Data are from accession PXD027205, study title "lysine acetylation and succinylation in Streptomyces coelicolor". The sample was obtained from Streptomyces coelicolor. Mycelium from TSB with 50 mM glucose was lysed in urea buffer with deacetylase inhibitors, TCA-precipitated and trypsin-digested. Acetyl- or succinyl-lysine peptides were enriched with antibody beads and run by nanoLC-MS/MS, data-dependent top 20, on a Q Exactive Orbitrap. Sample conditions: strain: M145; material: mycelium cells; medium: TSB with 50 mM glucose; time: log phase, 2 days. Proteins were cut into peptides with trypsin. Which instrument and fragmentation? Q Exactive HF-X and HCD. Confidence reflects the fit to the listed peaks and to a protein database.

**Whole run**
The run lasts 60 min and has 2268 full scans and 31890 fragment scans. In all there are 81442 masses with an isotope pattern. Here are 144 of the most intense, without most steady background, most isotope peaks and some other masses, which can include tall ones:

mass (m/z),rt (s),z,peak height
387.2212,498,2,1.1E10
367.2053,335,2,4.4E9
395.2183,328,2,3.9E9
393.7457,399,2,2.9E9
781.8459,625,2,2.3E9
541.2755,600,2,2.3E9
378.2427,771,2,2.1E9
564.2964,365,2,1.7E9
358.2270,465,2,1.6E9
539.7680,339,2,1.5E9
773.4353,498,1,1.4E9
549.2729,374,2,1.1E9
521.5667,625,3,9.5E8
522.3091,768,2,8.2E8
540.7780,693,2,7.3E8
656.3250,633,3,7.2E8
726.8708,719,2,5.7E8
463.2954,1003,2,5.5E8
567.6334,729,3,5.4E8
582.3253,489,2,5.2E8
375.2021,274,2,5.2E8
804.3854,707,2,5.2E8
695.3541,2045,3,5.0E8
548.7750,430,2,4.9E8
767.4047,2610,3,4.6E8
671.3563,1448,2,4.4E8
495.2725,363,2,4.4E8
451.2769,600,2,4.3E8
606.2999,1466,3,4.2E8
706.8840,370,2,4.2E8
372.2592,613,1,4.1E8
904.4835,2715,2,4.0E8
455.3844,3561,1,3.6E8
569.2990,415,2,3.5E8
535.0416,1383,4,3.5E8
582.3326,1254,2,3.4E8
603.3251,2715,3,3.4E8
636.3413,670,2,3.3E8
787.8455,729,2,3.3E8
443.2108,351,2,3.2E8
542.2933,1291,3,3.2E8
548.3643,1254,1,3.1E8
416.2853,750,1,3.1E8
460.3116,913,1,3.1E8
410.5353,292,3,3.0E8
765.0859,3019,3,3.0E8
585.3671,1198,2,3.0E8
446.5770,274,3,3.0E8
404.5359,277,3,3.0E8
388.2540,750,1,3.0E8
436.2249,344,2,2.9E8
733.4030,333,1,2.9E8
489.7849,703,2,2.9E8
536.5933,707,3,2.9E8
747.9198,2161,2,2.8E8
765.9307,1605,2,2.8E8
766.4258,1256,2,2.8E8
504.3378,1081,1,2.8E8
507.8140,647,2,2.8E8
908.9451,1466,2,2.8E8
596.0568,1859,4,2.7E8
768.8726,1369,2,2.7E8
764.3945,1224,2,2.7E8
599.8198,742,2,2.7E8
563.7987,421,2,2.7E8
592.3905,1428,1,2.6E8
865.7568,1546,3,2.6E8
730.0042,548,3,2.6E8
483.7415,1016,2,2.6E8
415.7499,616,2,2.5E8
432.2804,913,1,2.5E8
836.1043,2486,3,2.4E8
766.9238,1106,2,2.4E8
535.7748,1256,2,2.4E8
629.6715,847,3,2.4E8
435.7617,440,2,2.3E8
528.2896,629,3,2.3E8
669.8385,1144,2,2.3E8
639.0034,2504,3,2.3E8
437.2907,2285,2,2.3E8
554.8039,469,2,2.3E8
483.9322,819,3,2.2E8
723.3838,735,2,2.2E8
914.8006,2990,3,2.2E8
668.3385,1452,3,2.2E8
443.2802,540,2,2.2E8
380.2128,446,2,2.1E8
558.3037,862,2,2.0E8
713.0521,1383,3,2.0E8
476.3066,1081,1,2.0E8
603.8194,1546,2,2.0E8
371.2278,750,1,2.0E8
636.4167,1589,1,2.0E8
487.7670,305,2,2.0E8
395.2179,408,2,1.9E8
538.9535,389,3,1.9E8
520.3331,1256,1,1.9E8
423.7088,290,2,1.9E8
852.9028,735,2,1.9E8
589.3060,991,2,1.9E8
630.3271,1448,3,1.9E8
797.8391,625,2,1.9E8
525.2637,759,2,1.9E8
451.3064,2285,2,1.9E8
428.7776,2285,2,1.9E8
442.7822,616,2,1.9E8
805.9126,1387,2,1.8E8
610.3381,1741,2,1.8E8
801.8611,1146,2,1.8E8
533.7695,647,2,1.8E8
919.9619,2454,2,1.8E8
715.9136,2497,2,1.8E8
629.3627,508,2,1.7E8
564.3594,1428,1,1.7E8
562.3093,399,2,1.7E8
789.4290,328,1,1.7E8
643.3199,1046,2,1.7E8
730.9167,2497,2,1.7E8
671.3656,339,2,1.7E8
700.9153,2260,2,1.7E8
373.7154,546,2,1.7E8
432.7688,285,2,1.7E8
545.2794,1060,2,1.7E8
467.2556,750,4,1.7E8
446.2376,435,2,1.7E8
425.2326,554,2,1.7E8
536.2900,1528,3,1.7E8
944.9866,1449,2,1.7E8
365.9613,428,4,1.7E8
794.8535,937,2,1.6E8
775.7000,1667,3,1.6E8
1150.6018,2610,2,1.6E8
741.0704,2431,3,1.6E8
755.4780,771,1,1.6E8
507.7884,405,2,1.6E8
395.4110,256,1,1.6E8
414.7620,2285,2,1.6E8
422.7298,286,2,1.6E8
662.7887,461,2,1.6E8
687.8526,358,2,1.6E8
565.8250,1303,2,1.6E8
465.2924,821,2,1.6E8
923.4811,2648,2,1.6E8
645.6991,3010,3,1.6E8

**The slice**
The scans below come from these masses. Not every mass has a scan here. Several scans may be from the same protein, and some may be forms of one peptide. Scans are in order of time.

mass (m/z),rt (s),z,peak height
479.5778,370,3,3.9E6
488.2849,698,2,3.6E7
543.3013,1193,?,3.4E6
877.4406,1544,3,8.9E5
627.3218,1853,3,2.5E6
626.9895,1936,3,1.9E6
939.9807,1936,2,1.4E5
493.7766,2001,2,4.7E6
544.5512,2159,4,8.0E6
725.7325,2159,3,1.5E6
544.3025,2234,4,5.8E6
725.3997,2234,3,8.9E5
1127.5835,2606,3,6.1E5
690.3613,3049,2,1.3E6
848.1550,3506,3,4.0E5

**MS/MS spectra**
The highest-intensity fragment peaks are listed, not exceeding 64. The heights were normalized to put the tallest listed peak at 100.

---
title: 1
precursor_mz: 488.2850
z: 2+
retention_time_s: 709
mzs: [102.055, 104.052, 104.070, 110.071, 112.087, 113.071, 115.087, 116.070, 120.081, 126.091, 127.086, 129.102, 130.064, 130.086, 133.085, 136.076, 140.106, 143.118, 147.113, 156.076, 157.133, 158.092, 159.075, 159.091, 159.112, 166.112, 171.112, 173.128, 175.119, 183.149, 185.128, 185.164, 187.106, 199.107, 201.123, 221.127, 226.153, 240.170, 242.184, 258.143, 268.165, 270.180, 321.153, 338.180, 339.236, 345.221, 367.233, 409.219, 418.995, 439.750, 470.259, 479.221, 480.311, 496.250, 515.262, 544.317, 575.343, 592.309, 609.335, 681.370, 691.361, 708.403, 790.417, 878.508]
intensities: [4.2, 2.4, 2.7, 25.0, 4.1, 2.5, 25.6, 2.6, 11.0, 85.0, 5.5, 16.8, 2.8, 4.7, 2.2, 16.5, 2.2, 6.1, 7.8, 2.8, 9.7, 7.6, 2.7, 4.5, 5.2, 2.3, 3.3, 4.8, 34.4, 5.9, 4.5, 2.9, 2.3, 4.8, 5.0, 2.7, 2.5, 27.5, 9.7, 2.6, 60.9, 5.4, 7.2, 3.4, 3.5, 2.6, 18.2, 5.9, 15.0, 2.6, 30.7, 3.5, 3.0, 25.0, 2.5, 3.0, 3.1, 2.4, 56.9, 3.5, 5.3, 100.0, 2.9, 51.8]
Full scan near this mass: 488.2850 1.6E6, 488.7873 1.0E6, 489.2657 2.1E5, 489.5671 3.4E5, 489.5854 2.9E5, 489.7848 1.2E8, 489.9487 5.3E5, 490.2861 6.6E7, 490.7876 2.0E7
Interpretation: PK[+42.0106]VLSAYR
ID confidence: confident
Could also be: none found
From: Aminotransferase (SCO3622, Q9XAI0)
Fragment annotation: 112.087: R-NH3 immonium, 126.091: K(ac)-NH3 immonium, 136.076: Y immonium, 143.118: K(ac) immonium, 158.092: y1-NH3, 159.075: internal-SA, 173.128: internal-LS-CO, 175.119: y1, 201.123: internal-LS, 240.170: a2, 242.184: internal-K[+42.0106]V-CO, 268.165: b2, 270.180: internal-K[+42.0106]V, 321.153: y2-NH3, 338.180: y2, 339.236: a3, 367.233: b3, 409.219: y3, 479.221: y4-NH3, 496.250: y4, 592.309: y5-NH3, 609.335: y5, 708.403: y6, 878.508: y7

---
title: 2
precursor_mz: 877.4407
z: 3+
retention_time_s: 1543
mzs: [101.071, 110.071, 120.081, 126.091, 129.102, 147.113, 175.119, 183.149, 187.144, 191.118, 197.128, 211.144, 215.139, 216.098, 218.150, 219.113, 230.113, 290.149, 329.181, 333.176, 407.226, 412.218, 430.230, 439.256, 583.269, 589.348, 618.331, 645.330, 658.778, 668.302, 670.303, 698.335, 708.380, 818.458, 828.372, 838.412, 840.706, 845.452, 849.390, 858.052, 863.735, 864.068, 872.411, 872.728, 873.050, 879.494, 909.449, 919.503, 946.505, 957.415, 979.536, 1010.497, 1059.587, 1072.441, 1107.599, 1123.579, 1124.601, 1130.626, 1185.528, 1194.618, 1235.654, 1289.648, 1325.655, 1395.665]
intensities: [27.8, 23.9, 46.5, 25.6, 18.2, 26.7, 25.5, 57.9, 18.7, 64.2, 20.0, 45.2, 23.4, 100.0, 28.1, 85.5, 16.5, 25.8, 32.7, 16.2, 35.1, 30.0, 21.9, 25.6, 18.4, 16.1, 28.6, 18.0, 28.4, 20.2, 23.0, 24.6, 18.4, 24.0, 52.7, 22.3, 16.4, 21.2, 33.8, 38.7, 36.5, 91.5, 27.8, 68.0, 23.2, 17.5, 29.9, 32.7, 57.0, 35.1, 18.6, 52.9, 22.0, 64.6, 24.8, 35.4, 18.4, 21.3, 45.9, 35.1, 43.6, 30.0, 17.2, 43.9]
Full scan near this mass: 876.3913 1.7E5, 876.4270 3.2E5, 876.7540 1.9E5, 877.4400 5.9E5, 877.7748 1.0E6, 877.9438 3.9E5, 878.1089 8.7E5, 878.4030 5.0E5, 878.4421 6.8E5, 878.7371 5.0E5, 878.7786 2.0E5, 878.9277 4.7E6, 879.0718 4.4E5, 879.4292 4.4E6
Interpretation: AFAPAHLK[+42.0106]TQQPLLDEGTSSYDAK
ID confidence: confident
Could also be: none found
From: Uracyl permease (SCO1450, Q9L109)
Fragment annotation: 101.071: Q immonium, 110.071: H immonium, 120.081: F immonium, 126.091: K(ac)-NH3 immonium, 129.102: y1-H2O, 147.113: y1, 191.118: a2, 218.150: y2, 219.113: b2, 290.149: b3, 333.176: y3, 439.256: internal-PLLD, 583.269: y5, 589.348: internal-PAHLK[+42.0106], 618.331: b11++, 670.303: y6, 698.335: y13++, 708.380: b7, 828.372: y8, 957.415: y9, 979.536: b9, 1072.441: y10, 1107.599: b10, 1185.528: y11, 1235.654: b11, 1395.665: y13

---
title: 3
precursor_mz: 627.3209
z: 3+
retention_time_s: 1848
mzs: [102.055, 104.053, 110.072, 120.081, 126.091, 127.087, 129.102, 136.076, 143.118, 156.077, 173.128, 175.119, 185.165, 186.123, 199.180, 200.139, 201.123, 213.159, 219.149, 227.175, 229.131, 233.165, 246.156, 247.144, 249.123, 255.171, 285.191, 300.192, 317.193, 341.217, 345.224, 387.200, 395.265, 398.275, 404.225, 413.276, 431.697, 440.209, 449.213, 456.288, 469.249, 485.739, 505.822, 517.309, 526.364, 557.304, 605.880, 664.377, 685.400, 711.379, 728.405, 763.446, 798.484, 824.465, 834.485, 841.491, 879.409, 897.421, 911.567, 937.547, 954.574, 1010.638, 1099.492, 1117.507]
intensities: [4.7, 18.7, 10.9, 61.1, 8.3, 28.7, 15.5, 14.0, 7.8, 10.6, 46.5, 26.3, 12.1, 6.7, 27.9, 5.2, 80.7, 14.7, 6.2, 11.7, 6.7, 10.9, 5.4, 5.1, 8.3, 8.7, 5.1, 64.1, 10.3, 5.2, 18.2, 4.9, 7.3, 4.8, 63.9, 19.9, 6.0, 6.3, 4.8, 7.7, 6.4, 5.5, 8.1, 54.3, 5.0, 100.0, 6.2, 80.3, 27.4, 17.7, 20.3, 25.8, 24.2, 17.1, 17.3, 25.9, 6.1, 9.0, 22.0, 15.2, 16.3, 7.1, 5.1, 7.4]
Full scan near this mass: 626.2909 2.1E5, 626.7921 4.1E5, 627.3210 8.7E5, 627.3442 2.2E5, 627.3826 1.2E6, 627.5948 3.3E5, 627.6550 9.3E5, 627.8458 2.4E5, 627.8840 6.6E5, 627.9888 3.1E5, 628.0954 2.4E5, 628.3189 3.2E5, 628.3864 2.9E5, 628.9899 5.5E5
Interpretation: EFAK[+43.0058]HGTTMAVFLSAAR
ID confidence: probable
Could also be: none found
From: Precorrin-4 C11-methyltransferase (SCO1855, Q93RX1)
Fragment annotation: 102.055: a1, 104.053: M immonium, 110.072: H immonium, 120.081: F immonium, 175.119: y1, 229.131: y2-NH3, 246.156: y2, 249.123: a2, 317.193: y3, 387.200: y4-NH3, 404.225: y4, 449.213: b8-H2O++, 517.309: y5, 664.377: y6, 763.446: y7, 834.485: y8, 897.421: b8-H2O, 1099.492: b10-H2O, 1117.507: b10

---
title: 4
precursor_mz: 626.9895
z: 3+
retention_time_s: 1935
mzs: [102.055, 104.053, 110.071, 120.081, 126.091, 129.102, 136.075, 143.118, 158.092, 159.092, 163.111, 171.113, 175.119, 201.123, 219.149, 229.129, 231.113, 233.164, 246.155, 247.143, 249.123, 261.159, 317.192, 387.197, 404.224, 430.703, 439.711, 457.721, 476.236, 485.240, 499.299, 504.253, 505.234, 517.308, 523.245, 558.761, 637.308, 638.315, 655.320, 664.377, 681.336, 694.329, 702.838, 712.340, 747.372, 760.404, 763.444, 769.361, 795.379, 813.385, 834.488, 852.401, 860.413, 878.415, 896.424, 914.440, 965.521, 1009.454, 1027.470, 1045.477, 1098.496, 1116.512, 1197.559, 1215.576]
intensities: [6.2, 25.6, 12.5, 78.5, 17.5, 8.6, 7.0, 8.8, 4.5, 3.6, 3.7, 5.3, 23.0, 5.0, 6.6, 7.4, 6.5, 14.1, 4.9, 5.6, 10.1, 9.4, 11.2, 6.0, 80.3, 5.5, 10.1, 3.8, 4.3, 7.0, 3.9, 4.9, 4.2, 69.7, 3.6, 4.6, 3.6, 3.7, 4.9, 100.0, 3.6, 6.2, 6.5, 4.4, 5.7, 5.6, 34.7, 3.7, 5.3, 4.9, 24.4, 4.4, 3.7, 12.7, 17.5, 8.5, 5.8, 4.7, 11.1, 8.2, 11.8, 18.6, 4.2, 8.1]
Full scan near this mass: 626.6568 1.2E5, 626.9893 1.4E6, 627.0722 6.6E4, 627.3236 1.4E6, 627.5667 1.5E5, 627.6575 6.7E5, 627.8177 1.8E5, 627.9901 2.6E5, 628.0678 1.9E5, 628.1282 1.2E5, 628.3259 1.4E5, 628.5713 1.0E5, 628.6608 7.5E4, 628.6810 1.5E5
Against scan 3, this peptide measures about 0.99 Da lighter. The peaks in common include scan 3's y1, y2, y3, y4, y5, y6, y7 and y8. Moved by the same mass: that scan's b10 to 1116.512.
Interpretation: EFAK[+42.0106]HGTTMAVFLSAAR
ID confidence: confident
Could also be: none found
From: Precorrin-4 C11-methyltransferase (SCO1855, Q93RX1)
Fragment annotation: 102.055: a1, 104.053: M immonium, 110.071: H immonium, 120.081: F immonium, 126.091: K(ac)-NH3 immonium, 143.118: K(ac) immonium, 158.092: y1-NH3, 171.113: internal-AV, 175.119: y1, 201.123: internal-LS, 219.149: internal-VF-CO, 229.129: y2-NH3, 233.164: internal-FL-CO, 246.155: y2, 247.143: internal-VF, 249.123: a2, 261.159: internal-FL, 317.192: y3, 387.197: y4-NH3, 404.224: y4, 457.721: b8++, 499.299: y5-H2O, 517.308: y5, 523.245: b9++, 558.761: b10++, 637.308: b5-H2O, 655.320: b5, 664.377: y6, 694.329: b6-H2O, 712.340: b6, 763.444: y7, 795.379: b7-H2O, 813.385: b7, 834.488: y8, 896.424: b8-H2O, 914.440: b8, 965.521: y9, 1027.470: b9-H2O, 1045.477: b9, 1098.496: b10-H2O, 1116.512: b10, 1197.559: b11-H2O, 1215.576: b11

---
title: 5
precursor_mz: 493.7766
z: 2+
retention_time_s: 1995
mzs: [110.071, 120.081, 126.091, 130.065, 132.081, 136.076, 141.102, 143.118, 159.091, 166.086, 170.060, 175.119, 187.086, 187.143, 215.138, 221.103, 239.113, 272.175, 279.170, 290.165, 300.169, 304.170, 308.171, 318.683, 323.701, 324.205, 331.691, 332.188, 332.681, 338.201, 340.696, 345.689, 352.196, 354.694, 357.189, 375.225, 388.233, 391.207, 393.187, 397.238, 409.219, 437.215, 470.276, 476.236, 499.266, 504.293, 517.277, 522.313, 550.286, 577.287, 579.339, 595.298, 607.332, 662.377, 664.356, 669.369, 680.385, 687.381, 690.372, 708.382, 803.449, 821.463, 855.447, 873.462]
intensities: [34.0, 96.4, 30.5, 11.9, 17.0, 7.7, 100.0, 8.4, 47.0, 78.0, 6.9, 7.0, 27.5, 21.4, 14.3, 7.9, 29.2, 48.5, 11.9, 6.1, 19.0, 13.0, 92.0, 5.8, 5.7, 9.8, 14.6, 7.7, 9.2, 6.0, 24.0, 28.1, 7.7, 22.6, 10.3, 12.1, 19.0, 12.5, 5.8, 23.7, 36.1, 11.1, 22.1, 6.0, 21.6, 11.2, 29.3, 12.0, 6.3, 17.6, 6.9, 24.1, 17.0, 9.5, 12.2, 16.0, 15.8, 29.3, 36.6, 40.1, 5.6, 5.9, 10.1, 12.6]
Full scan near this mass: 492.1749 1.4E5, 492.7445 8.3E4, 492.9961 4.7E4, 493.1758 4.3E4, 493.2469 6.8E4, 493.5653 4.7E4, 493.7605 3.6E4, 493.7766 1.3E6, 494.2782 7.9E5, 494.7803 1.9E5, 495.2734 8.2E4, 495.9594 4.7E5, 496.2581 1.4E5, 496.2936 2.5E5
Interpretation: LWK[+42.0106]HTLF
ID confidence: confident
Could also be: none found
From: Precorrin-4 C11-methyltransferase (SCO1855, Q93RX1)
Fragment annotation: 110.071: H immonium, 120.081: F immonium, 126.091: K(ac)-NH3 immonium, 143.118: K(ac) immonium, 159.091: W immonium, 166.086: y1, 187.143: internal-TL-CO, 215.138: internal-TL, 221.103: internal-HT-H2O, 239.113: internal-HT, 272.175: a2, 279.170: y2, 300.169: b2, 304.170: b4++, 308.171: internal-K[+42.0106]H, 345.689: b5-H2O++, 352.196: internal-HTL, 354.694: b5++, 357.189: internal-WK[+42.0106], 391.207: internal-K[+42.0106]HT-H2O, 409.219: internal-K[+42.0106]HT, 470.276: b3, 499.266: y4-H2O, 517.277: y4, 579.339: a4, 595.298: internal-WK[+42.0106]HT, 607.332: b4, 669.369: y5-H2O, 680.385: a5, 687.381: y5, 690.372: b5-H2O, 708.382: b5, 803.449: b6-H2O, 821.463: b6, 855.447: y6-H2O, 873.462: y6

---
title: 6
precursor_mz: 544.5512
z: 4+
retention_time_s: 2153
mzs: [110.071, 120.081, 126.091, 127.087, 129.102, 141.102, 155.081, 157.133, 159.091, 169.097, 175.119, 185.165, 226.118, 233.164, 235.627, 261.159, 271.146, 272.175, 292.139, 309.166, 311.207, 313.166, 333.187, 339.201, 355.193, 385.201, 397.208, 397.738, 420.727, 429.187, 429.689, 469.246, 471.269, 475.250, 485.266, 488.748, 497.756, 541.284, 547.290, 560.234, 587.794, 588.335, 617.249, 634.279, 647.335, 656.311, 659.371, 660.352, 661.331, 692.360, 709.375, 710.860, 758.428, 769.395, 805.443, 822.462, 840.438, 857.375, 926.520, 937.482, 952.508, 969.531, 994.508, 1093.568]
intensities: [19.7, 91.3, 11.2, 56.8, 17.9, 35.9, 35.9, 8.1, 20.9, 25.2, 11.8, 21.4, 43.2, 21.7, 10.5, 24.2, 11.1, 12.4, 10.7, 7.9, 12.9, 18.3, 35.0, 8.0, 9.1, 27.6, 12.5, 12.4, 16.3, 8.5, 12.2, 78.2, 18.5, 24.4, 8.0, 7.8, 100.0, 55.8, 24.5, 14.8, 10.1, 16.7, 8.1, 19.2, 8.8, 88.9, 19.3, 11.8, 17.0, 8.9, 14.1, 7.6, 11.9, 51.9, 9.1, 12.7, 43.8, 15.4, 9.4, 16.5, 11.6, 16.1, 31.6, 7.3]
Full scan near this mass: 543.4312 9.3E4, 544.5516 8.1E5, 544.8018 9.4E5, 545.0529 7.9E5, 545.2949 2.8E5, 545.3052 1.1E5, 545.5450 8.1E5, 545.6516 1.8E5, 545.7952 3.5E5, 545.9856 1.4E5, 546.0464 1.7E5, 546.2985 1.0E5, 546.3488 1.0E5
Interpretation: LWK[+43.0058]HTLFLVGPALDAHGTR
ID confidence: probable
Could also be: none found
From: Precorrin-4 C11-methyltransferase (SCO1855, Q93RX1)
Fragment annotation: 110.071: H immonium, 120.081: F immonium, 127.087: internal-GP-CO, 141.102: internal-PA-CO, 155.081: internal-GP, 159.091: W immonium, 169.097: internal-PA, 175.119: y1, 226.118: internal-GPA, 233.164: internal-LF-CO, 235.627: y4++, 261.159: internal-LF, 271.146: y5++, 272.175: a2, 309.166: internal-K[+43.0058]H, 313.166: y9+++, 333.187: y3, 339.201: internal-GPAL, 355.193: b5++, 385.201: y7++, 397.208: internal-PALD, 469.246: y9++, 471.269: b3, 485.266: b7++, 488.748: y10-H2O++, 497.756: y10++, 541.284: y5, 547.290: y11++, 656.311: y6, 659.371: b11-H2O++, 709.375: b5, 769.395: y7, 805.443: b6-NH3, 822.462: b6, 840.438: y8, 937.482: y9, 952.508: b7-NH3, 969.531: b7, 994.508: y10, 1093.568: y11

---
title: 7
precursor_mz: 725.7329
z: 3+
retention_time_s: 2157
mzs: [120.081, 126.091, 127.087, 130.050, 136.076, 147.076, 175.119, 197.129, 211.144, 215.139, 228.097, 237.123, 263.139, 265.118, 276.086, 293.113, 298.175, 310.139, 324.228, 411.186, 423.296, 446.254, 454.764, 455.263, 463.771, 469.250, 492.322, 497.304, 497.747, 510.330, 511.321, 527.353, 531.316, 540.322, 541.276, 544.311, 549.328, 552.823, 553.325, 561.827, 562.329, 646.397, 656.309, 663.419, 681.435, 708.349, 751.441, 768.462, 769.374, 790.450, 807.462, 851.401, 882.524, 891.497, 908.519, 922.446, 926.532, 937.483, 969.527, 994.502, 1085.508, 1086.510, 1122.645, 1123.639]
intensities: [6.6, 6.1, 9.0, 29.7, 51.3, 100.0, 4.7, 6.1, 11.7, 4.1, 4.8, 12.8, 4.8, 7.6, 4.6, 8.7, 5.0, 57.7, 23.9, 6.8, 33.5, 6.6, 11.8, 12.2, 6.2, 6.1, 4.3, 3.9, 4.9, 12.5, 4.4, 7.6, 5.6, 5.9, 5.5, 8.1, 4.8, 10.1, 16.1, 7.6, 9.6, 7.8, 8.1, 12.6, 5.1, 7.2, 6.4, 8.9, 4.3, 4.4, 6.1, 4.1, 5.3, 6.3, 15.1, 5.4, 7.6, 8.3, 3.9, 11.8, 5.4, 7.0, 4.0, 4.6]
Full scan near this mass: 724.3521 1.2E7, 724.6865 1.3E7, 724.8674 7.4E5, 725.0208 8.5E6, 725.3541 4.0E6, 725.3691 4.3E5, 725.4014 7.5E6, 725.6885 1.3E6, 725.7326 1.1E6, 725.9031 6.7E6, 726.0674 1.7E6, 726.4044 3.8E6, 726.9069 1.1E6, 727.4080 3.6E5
Interpretation: LWK[+43.0058]HTLFLVGPALDAHGTR
ID confidence: unlikely
Could also be: none found
From: Precorrin-4 C11-methyltransferase (SCO1855, Q93RX1), if the peptide is right
Fragment annotation: 120.081: F immonium, 175.119: y1, 469.250: y9++, 541.276: y5, 656.309: y6, 751.441: b13-H2O++, 937.483: y9, 969.527: b7, 994.502: y10

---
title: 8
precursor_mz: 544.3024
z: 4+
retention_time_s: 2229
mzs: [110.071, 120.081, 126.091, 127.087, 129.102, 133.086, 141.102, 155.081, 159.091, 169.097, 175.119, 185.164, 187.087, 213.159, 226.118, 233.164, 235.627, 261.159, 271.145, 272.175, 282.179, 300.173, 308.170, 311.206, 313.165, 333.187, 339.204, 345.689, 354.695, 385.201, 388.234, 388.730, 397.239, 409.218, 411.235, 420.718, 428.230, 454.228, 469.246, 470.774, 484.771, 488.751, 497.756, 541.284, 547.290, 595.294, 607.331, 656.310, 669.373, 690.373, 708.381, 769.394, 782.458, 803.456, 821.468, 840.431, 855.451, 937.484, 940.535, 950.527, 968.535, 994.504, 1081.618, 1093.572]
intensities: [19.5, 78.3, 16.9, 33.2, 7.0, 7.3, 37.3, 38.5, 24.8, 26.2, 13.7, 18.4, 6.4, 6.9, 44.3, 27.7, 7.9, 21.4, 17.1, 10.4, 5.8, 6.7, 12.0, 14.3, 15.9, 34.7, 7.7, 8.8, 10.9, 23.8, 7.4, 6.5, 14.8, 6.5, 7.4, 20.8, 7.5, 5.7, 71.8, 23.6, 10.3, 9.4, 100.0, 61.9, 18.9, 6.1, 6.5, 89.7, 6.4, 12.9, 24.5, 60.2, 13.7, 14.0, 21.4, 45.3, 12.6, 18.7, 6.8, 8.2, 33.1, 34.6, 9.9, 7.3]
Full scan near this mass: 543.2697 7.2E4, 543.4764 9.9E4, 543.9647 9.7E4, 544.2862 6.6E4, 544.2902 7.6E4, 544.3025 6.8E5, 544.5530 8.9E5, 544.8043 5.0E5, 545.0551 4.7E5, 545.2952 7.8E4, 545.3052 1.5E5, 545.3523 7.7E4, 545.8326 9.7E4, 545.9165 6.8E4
Relative to scan 5, this peptide measures about 1187.64 Da heavier. Recurring here: that scan's b2, b4, b5, b5++ and b6.
Interpretation: LWK[+42.0106]HTLFLVGPALDAHGTR
ID confidence: confident
Could also be: none found
From: Precorrin-4 C11-methyltransferase (SCO1855, Q93RX1)
Fragment annotation: 110.071: H immonium, 120.081: F immonium, 126.091: K(ac)-NH3 immonium, 127.087: internal-GP-CO, 141.102: internal-PA-CO, 155.081: internal-GP, 159.091: W immonium, 169.097: internal-PA, 175.119: y1, 185.164: internal-LV-CO, 213.159: internal-LV, 226.118: internal-GPA, 233.164: internal-LF-CO, 235.627: y4++, 261.159: internal-LF, 271.145: y5++, 272.175: a2, 282.179: internal-PAL, 300.173: b2, 308.170: internal-K[+42.0106]H, 313.165: y9+++, 333.187: y3, 339.204: internal-GPAL, 345.689: b5-H2O++, 354.695: b5++, 385.201: y7++, 409.218: internal-K[+42.0106]HT, 411.235: b6++, 420.718: y8++, 469.246: y9++, 484.771: b7++, 488.751: y10-H2O++, 497.756: y10++, 541.284: y5, 547.290: y11++, 595.294: internal-WK[+42.0106]HT, 607.331: b4, 656.310: y6, 690.373: b5-H2O, 708.381: b5, 769.394: y7, 803.456: b6-H2O, 821.468: b6, 840.431: y8, 937.484: y9, 940.535: a7, 950.527: b7-H2O, 968.535: b7, 994.504: y10, 1081.618: b8, 1093.572: y11

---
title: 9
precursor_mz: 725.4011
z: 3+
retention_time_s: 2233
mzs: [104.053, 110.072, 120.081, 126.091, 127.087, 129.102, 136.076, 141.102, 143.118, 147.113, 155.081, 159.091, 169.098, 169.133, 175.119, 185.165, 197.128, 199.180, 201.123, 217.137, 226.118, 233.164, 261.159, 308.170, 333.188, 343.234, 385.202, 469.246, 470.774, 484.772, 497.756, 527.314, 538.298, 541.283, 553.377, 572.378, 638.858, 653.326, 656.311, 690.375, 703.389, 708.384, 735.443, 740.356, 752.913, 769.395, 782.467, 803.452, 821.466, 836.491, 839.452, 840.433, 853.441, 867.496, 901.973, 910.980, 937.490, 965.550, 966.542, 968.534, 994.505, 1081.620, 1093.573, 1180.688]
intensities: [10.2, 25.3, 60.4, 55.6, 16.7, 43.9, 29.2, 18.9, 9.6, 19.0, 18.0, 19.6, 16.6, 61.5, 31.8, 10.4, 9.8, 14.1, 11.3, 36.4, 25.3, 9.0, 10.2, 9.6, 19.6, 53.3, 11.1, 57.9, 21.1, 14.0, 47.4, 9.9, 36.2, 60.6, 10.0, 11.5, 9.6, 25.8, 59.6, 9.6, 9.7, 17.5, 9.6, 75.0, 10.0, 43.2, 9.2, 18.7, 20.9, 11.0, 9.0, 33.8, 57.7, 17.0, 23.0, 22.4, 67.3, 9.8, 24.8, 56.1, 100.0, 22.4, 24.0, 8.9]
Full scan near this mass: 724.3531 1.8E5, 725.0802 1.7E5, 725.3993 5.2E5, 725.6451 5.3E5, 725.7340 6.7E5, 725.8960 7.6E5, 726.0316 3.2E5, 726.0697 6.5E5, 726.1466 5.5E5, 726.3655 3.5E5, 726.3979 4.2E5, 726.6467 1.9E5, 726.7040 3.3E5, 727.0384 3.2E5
Same neutral mass as scan 8, at another charge and at about the same time. The peaks in common include scan 8's y7, y7++, y8, y9, y9++, y10, y10++ and y11.
Interpretation: LWK[+42.0106]HTLFLVGPALDAHGTR
ID confidence: confident
Could also be: none found
From: Precorrin-4 C11-methyltransferase (SCO1855, Q93RX1)
Fragment annotation: 110.072: H immonium, 120.081: F immonium, 126.091: K(ac)-NH3 immonium, 127.087: internal-GP-CO, 141.102: internal-PA-CO, 143.118: K(ac) immonium, 155.081: internal-GP, 159.091: W immonium, 169.098: internal-PA, 175.119: y1, 226.118: internal-GPA, 233.164: internal-LF-CO, 261.159: internal-LF, 308.170: internal-K[+42.0106]H, 333.188: y3, 385.202: y7++, 469.246: y9++, 484.772: b7++, 497.756: y10++, 541.283: y5, 656.311: y6, 690.375: b5-H2O, 708.384: b5, 769.395: y7, 803.452: b6-H2O, 821.466: b6, 840.433: y8, 937.490: y9, 968.534: b7, 994.505: y10, 1081.620: b8, 1093.573: y11, 1180.688: b9

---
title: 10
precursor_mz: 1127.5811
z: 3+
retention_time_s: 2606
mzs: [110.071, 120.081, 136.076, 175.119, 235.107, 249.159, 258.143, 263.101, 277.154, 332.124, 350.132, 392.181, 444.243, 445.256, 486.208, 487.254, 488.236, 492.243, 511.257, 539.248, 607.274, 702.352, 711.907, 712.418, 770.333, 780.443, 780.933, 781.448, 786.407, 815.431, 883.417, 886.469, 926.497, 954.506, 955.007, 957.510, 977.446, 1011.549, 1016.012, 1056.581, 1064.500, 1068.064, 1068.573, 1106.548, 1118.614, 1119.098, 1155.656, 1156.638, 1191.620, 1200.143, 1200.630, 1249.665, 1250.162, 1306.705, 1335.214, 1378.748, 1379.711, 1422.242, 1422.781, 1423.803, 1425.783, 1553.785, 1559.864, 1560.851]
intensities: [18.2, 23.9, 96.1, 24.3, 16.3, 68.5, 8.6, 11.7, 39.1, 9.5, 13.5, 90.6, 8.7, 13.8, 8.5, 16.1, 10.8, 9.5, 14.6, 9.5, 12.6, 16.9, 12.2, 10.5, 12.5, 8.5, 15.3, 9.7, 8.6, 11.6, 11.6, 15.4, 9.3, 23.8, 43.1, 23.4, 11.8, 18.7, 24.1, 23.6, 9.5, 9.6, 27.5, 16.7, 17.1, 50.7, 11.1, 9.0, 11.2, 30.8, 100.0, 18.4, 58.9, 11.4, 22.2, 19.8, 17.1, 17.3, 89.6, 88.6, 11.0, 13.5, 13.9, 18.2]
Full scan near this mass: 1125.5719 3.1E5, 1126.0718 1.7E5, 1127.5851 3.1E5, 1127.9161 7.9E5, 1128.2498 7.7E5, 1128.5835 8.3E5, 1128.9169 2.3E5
Interpretation: YLDFSSGLVYTNIGYQHPK[+42.0106]VVAAIQEQAAR
ID confidence: confident
Could also be: none found
From: Aminotransferase (SCO3622, Q9XAI0)
Fragment annotation: 110.071: H immonium, 120.081: F immonium, 136.076: Y immonium, 175.119: y1, 235.107: internal-FS, 249.159: a2, 258.143: internal-SGL, 263.101: internal-DF, 277.154: b2, 332.124: internal-DFS-H2O, 350.132: internal-DFS, 392.181: b3, 445.256: y4, 486.208: internal-GYQH, 492.243: internal-YTNI, 511.257: a4, 539.248: b4, 702.352: y6, 711.907: y13++, 770.333: b7, 780.443: y14++, 815.431: y7, 883.417: b8, 886.469: y8, 954.506: y17++, 955.007: y17++ iso1, 957.510: y9, 1056.581: y10, 1068.064: y19++, 1155.656: y11, 1191.620: y21-NH3++, 1200.143: y21++, 1249.665: y22++, 1559.864: y14

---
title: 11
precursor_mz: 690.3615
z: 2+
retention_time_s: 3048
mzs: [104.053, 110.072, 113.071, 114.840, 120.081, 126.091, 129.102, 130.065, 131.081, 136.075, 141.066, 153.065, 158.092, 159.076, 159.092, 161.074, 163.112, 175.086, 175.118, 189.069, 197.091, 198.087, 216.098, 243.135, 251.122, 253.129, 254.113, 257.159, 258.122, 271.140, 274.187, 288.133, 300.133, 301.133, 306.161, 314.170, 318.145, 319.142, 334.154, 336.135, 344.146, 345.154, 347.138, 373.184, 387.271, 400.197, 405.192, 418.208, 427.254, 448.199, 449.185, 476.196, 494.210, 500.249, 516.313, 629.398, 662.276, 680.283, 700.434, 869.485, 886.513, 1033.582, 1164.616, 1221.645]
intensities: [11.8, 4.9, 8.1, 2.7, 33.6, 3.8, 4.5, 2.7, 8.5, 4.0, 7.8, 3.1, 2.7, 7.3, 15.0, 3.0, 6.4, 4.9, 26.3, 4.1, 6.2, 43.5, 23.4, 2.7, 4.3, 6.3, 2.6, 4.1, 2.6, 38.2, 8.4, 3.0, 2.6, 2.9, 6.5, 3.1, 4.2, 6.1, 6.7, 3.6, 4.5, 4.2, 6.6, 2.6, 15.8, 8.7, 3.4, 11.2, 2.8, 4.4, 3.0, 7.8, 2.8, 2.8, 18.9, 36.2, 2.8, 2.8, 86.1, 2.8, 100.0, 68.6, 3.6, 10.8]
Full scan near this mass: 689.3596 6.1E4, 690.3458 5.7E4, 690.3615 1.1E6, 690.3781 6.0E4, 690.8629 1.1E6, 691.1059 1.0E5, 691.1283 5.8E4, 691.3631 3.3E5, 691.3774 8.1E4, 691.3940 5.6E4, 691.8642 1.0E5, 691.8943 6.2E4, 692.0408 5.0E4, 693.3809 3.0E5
Interpretation: GTGMFWALELVR
ID confidence: confident
Could also be: none found
From: Aminotransferase (SCO3622, Q9XAI0)
Fragment annotation: 104.053: M immonium, 120.081: F immonium, 131.081: a2, 141.066: b2-H2O, 158.092: y1-NH3, 159.076: b2, 159.092: W immonium, 161.074: internal-GM-CO, 175.118: y1, 189.069: internal-GM, 198.087: b3-H2O, 216.098: b3, 243.135: internal-LE, 257.159: y2-NH3, 258.122: internal-WA, 274.187: y2, 306.161: internal-FW-CO, 314.170: internal-ALE, 319.142: a4, 334.154: internal-FW, 336.135: internal-GMF, 347.138: b4, 387.271: y3, 405.192: internal-FWA, 427.254: internal-ALEL, 476.196: b5-H2O, 494.210: b5, 500.249: internal-WALE, 516.313: y4, 629.398: y5, 662.276: b6-H2O, 680.283: b6, 700.434: y6, 869.485: y7-NH3, 886.513: y7, 1033.582: y8, 1164.616: y9, 1221.645: y10

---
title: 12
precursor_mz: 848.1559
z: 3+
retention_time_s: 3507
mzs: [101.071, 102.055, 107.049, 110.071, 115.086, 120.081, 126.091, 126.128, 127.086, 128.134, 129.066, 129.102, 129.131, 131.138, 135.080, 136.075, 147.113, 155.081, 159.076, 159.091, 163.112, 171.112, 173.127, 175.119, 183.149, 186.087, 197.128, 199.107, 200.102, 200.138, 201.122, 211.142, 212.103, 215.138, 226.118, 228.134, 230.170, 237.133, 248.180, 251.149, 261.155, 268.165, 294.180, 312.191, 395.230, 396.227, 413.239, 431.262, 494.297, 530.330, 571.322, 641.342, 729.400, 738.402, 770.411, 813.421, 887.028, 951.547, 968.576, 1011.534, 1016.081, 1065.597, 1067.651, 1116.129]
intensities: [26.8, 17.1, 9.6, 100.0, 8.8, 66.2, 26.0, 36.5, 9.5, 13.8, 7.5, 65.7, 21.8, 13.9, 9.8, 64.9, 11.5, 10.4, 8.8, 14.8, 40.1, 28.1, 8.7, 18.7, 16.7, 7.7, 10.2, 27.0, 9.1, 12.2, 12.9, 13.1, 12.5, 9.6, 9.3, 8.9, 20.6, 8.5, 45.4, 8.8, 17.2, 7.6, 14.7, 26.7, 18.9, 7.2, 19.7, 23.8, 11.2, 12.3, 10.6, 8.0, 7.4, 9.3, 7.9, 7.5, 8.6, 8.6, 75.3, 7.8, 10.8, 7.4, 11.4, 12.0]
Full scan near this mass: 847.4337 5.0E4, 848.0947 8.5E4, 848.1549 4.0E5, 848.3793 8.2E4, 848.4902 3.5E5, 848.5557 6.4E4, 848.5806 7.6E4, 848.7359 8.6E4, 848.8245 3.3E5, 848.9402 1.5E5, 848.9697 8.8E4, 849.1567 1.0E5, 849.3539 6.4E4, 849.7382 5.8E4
Interpretation: TPLTVEEGIALLTHVPEVLVK[+42.0106]NK
ID confidence: confident
Could also be: none found
From: Uncharacterized protein (SCO4448, Q9KZX8)
Fragment annotation: 102.055: E immonium, 110.071: H immonium, 126.091: K(ac)-NH3 immonium, 129.102: y1-H2O, 147.113: y1, 171.112: a2, 199.107: b2, 261.155: y2, 294.180: b3-H2O, 312.191: b3, 395.230: b4-H2O, 413.239: b4, 431.262: y3, 494.297: b5-H2O, 530.330: y4, 641.342: b6, 729.400: b14-H2O++, 738.402: b14++, 887.028: y16++, 951.547: y17++, 968.576: y8, 1011.534: b10, 1016.081: y18++, 1065.597: y19++, 1067.651: y9, 1116.129: y20++

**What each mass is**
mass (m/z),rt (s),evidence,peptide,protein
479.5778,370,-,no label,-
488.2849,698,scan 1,PK[+42.0106]VLSAYR,Aminotransferase (Q9XAI0)
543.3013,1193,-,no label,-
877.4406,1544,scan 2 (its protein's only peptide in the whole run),AFAPAHLK[+42.0106]TQQPLLDEGTSSYDAK,Uracyl permease (Q9L109) (rests on one peptide)
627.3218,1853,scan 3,EFAK[+43.0058]HGTTMAVFLSAAR,Precorrin-4 C11-methyltransferase (Q93RX1)
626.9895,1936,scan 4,EFAK[+42.0106]HGTTMAVFLSAAR,Precorrin-4 C11-methyltransferase (Q93RX1)
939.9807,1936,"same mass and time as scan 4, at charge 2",EFAK[+42.0106]HGTTMAVFLSAAR,Precorrin-4 C11-methyltransferase (Q93RX1)
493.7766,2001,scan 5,LWK[+42.0106]HTLF,Precorrin-4 C11-methyltransferase (Q93RX1)
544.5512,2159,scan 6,LWK[+43.0058]HTLFLVGPALDAHGTR,Precorrin-4 C11-methyltransferase (Q93RX1)
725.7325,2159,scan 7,LWK[+43.0058]HTLFLVGPALDAHGTR (only a guess),"Precorrin-4 C11-methyltransferase (Q93RX1), if the peptide is right"
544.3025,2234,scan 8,LWK[+42.0106]HTLFLVGPALDAHGTR,Precorrin-4 C11-methyltransferase (Q93RX1)
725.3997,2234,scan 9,LWK[+42.0106]HTLFLVGPALDAHGTR,Precorrin-4 C11-methyltransferase (Q93RX1)
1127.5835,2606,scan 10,YLDFSSGLVYTNIGYQHPK[+42.0106]VVAAIQEQAAR,Aminotransferase (Q9XAI0)
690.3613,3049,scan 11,GTGMFWALELVR,Aminotransferase (Q9XAI0)
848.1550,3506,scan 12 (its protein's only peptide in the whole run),TPLTVEEGIALLTHVPEVLVK[+42.0106]NK,Uncharacterized protein (Q9KZX8) (rests on one peptide)

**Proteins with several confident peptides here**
- Scans 1, 10 and 11: 3 peptides of Aminotransferase (SCO3622, Q9XAI0). These scans cover residues 52-81, 136-143 and 366-377 of its 451 residues.
- Scans 3, 4, 5, 6, 8 and 9: 3 peptides of Precorrin-4 C11-methyltransferase (SCO1855, Q93RX1). These scans cover residues 168-184 and 233-251 of its 281 residues. Scan 7 may belong here too.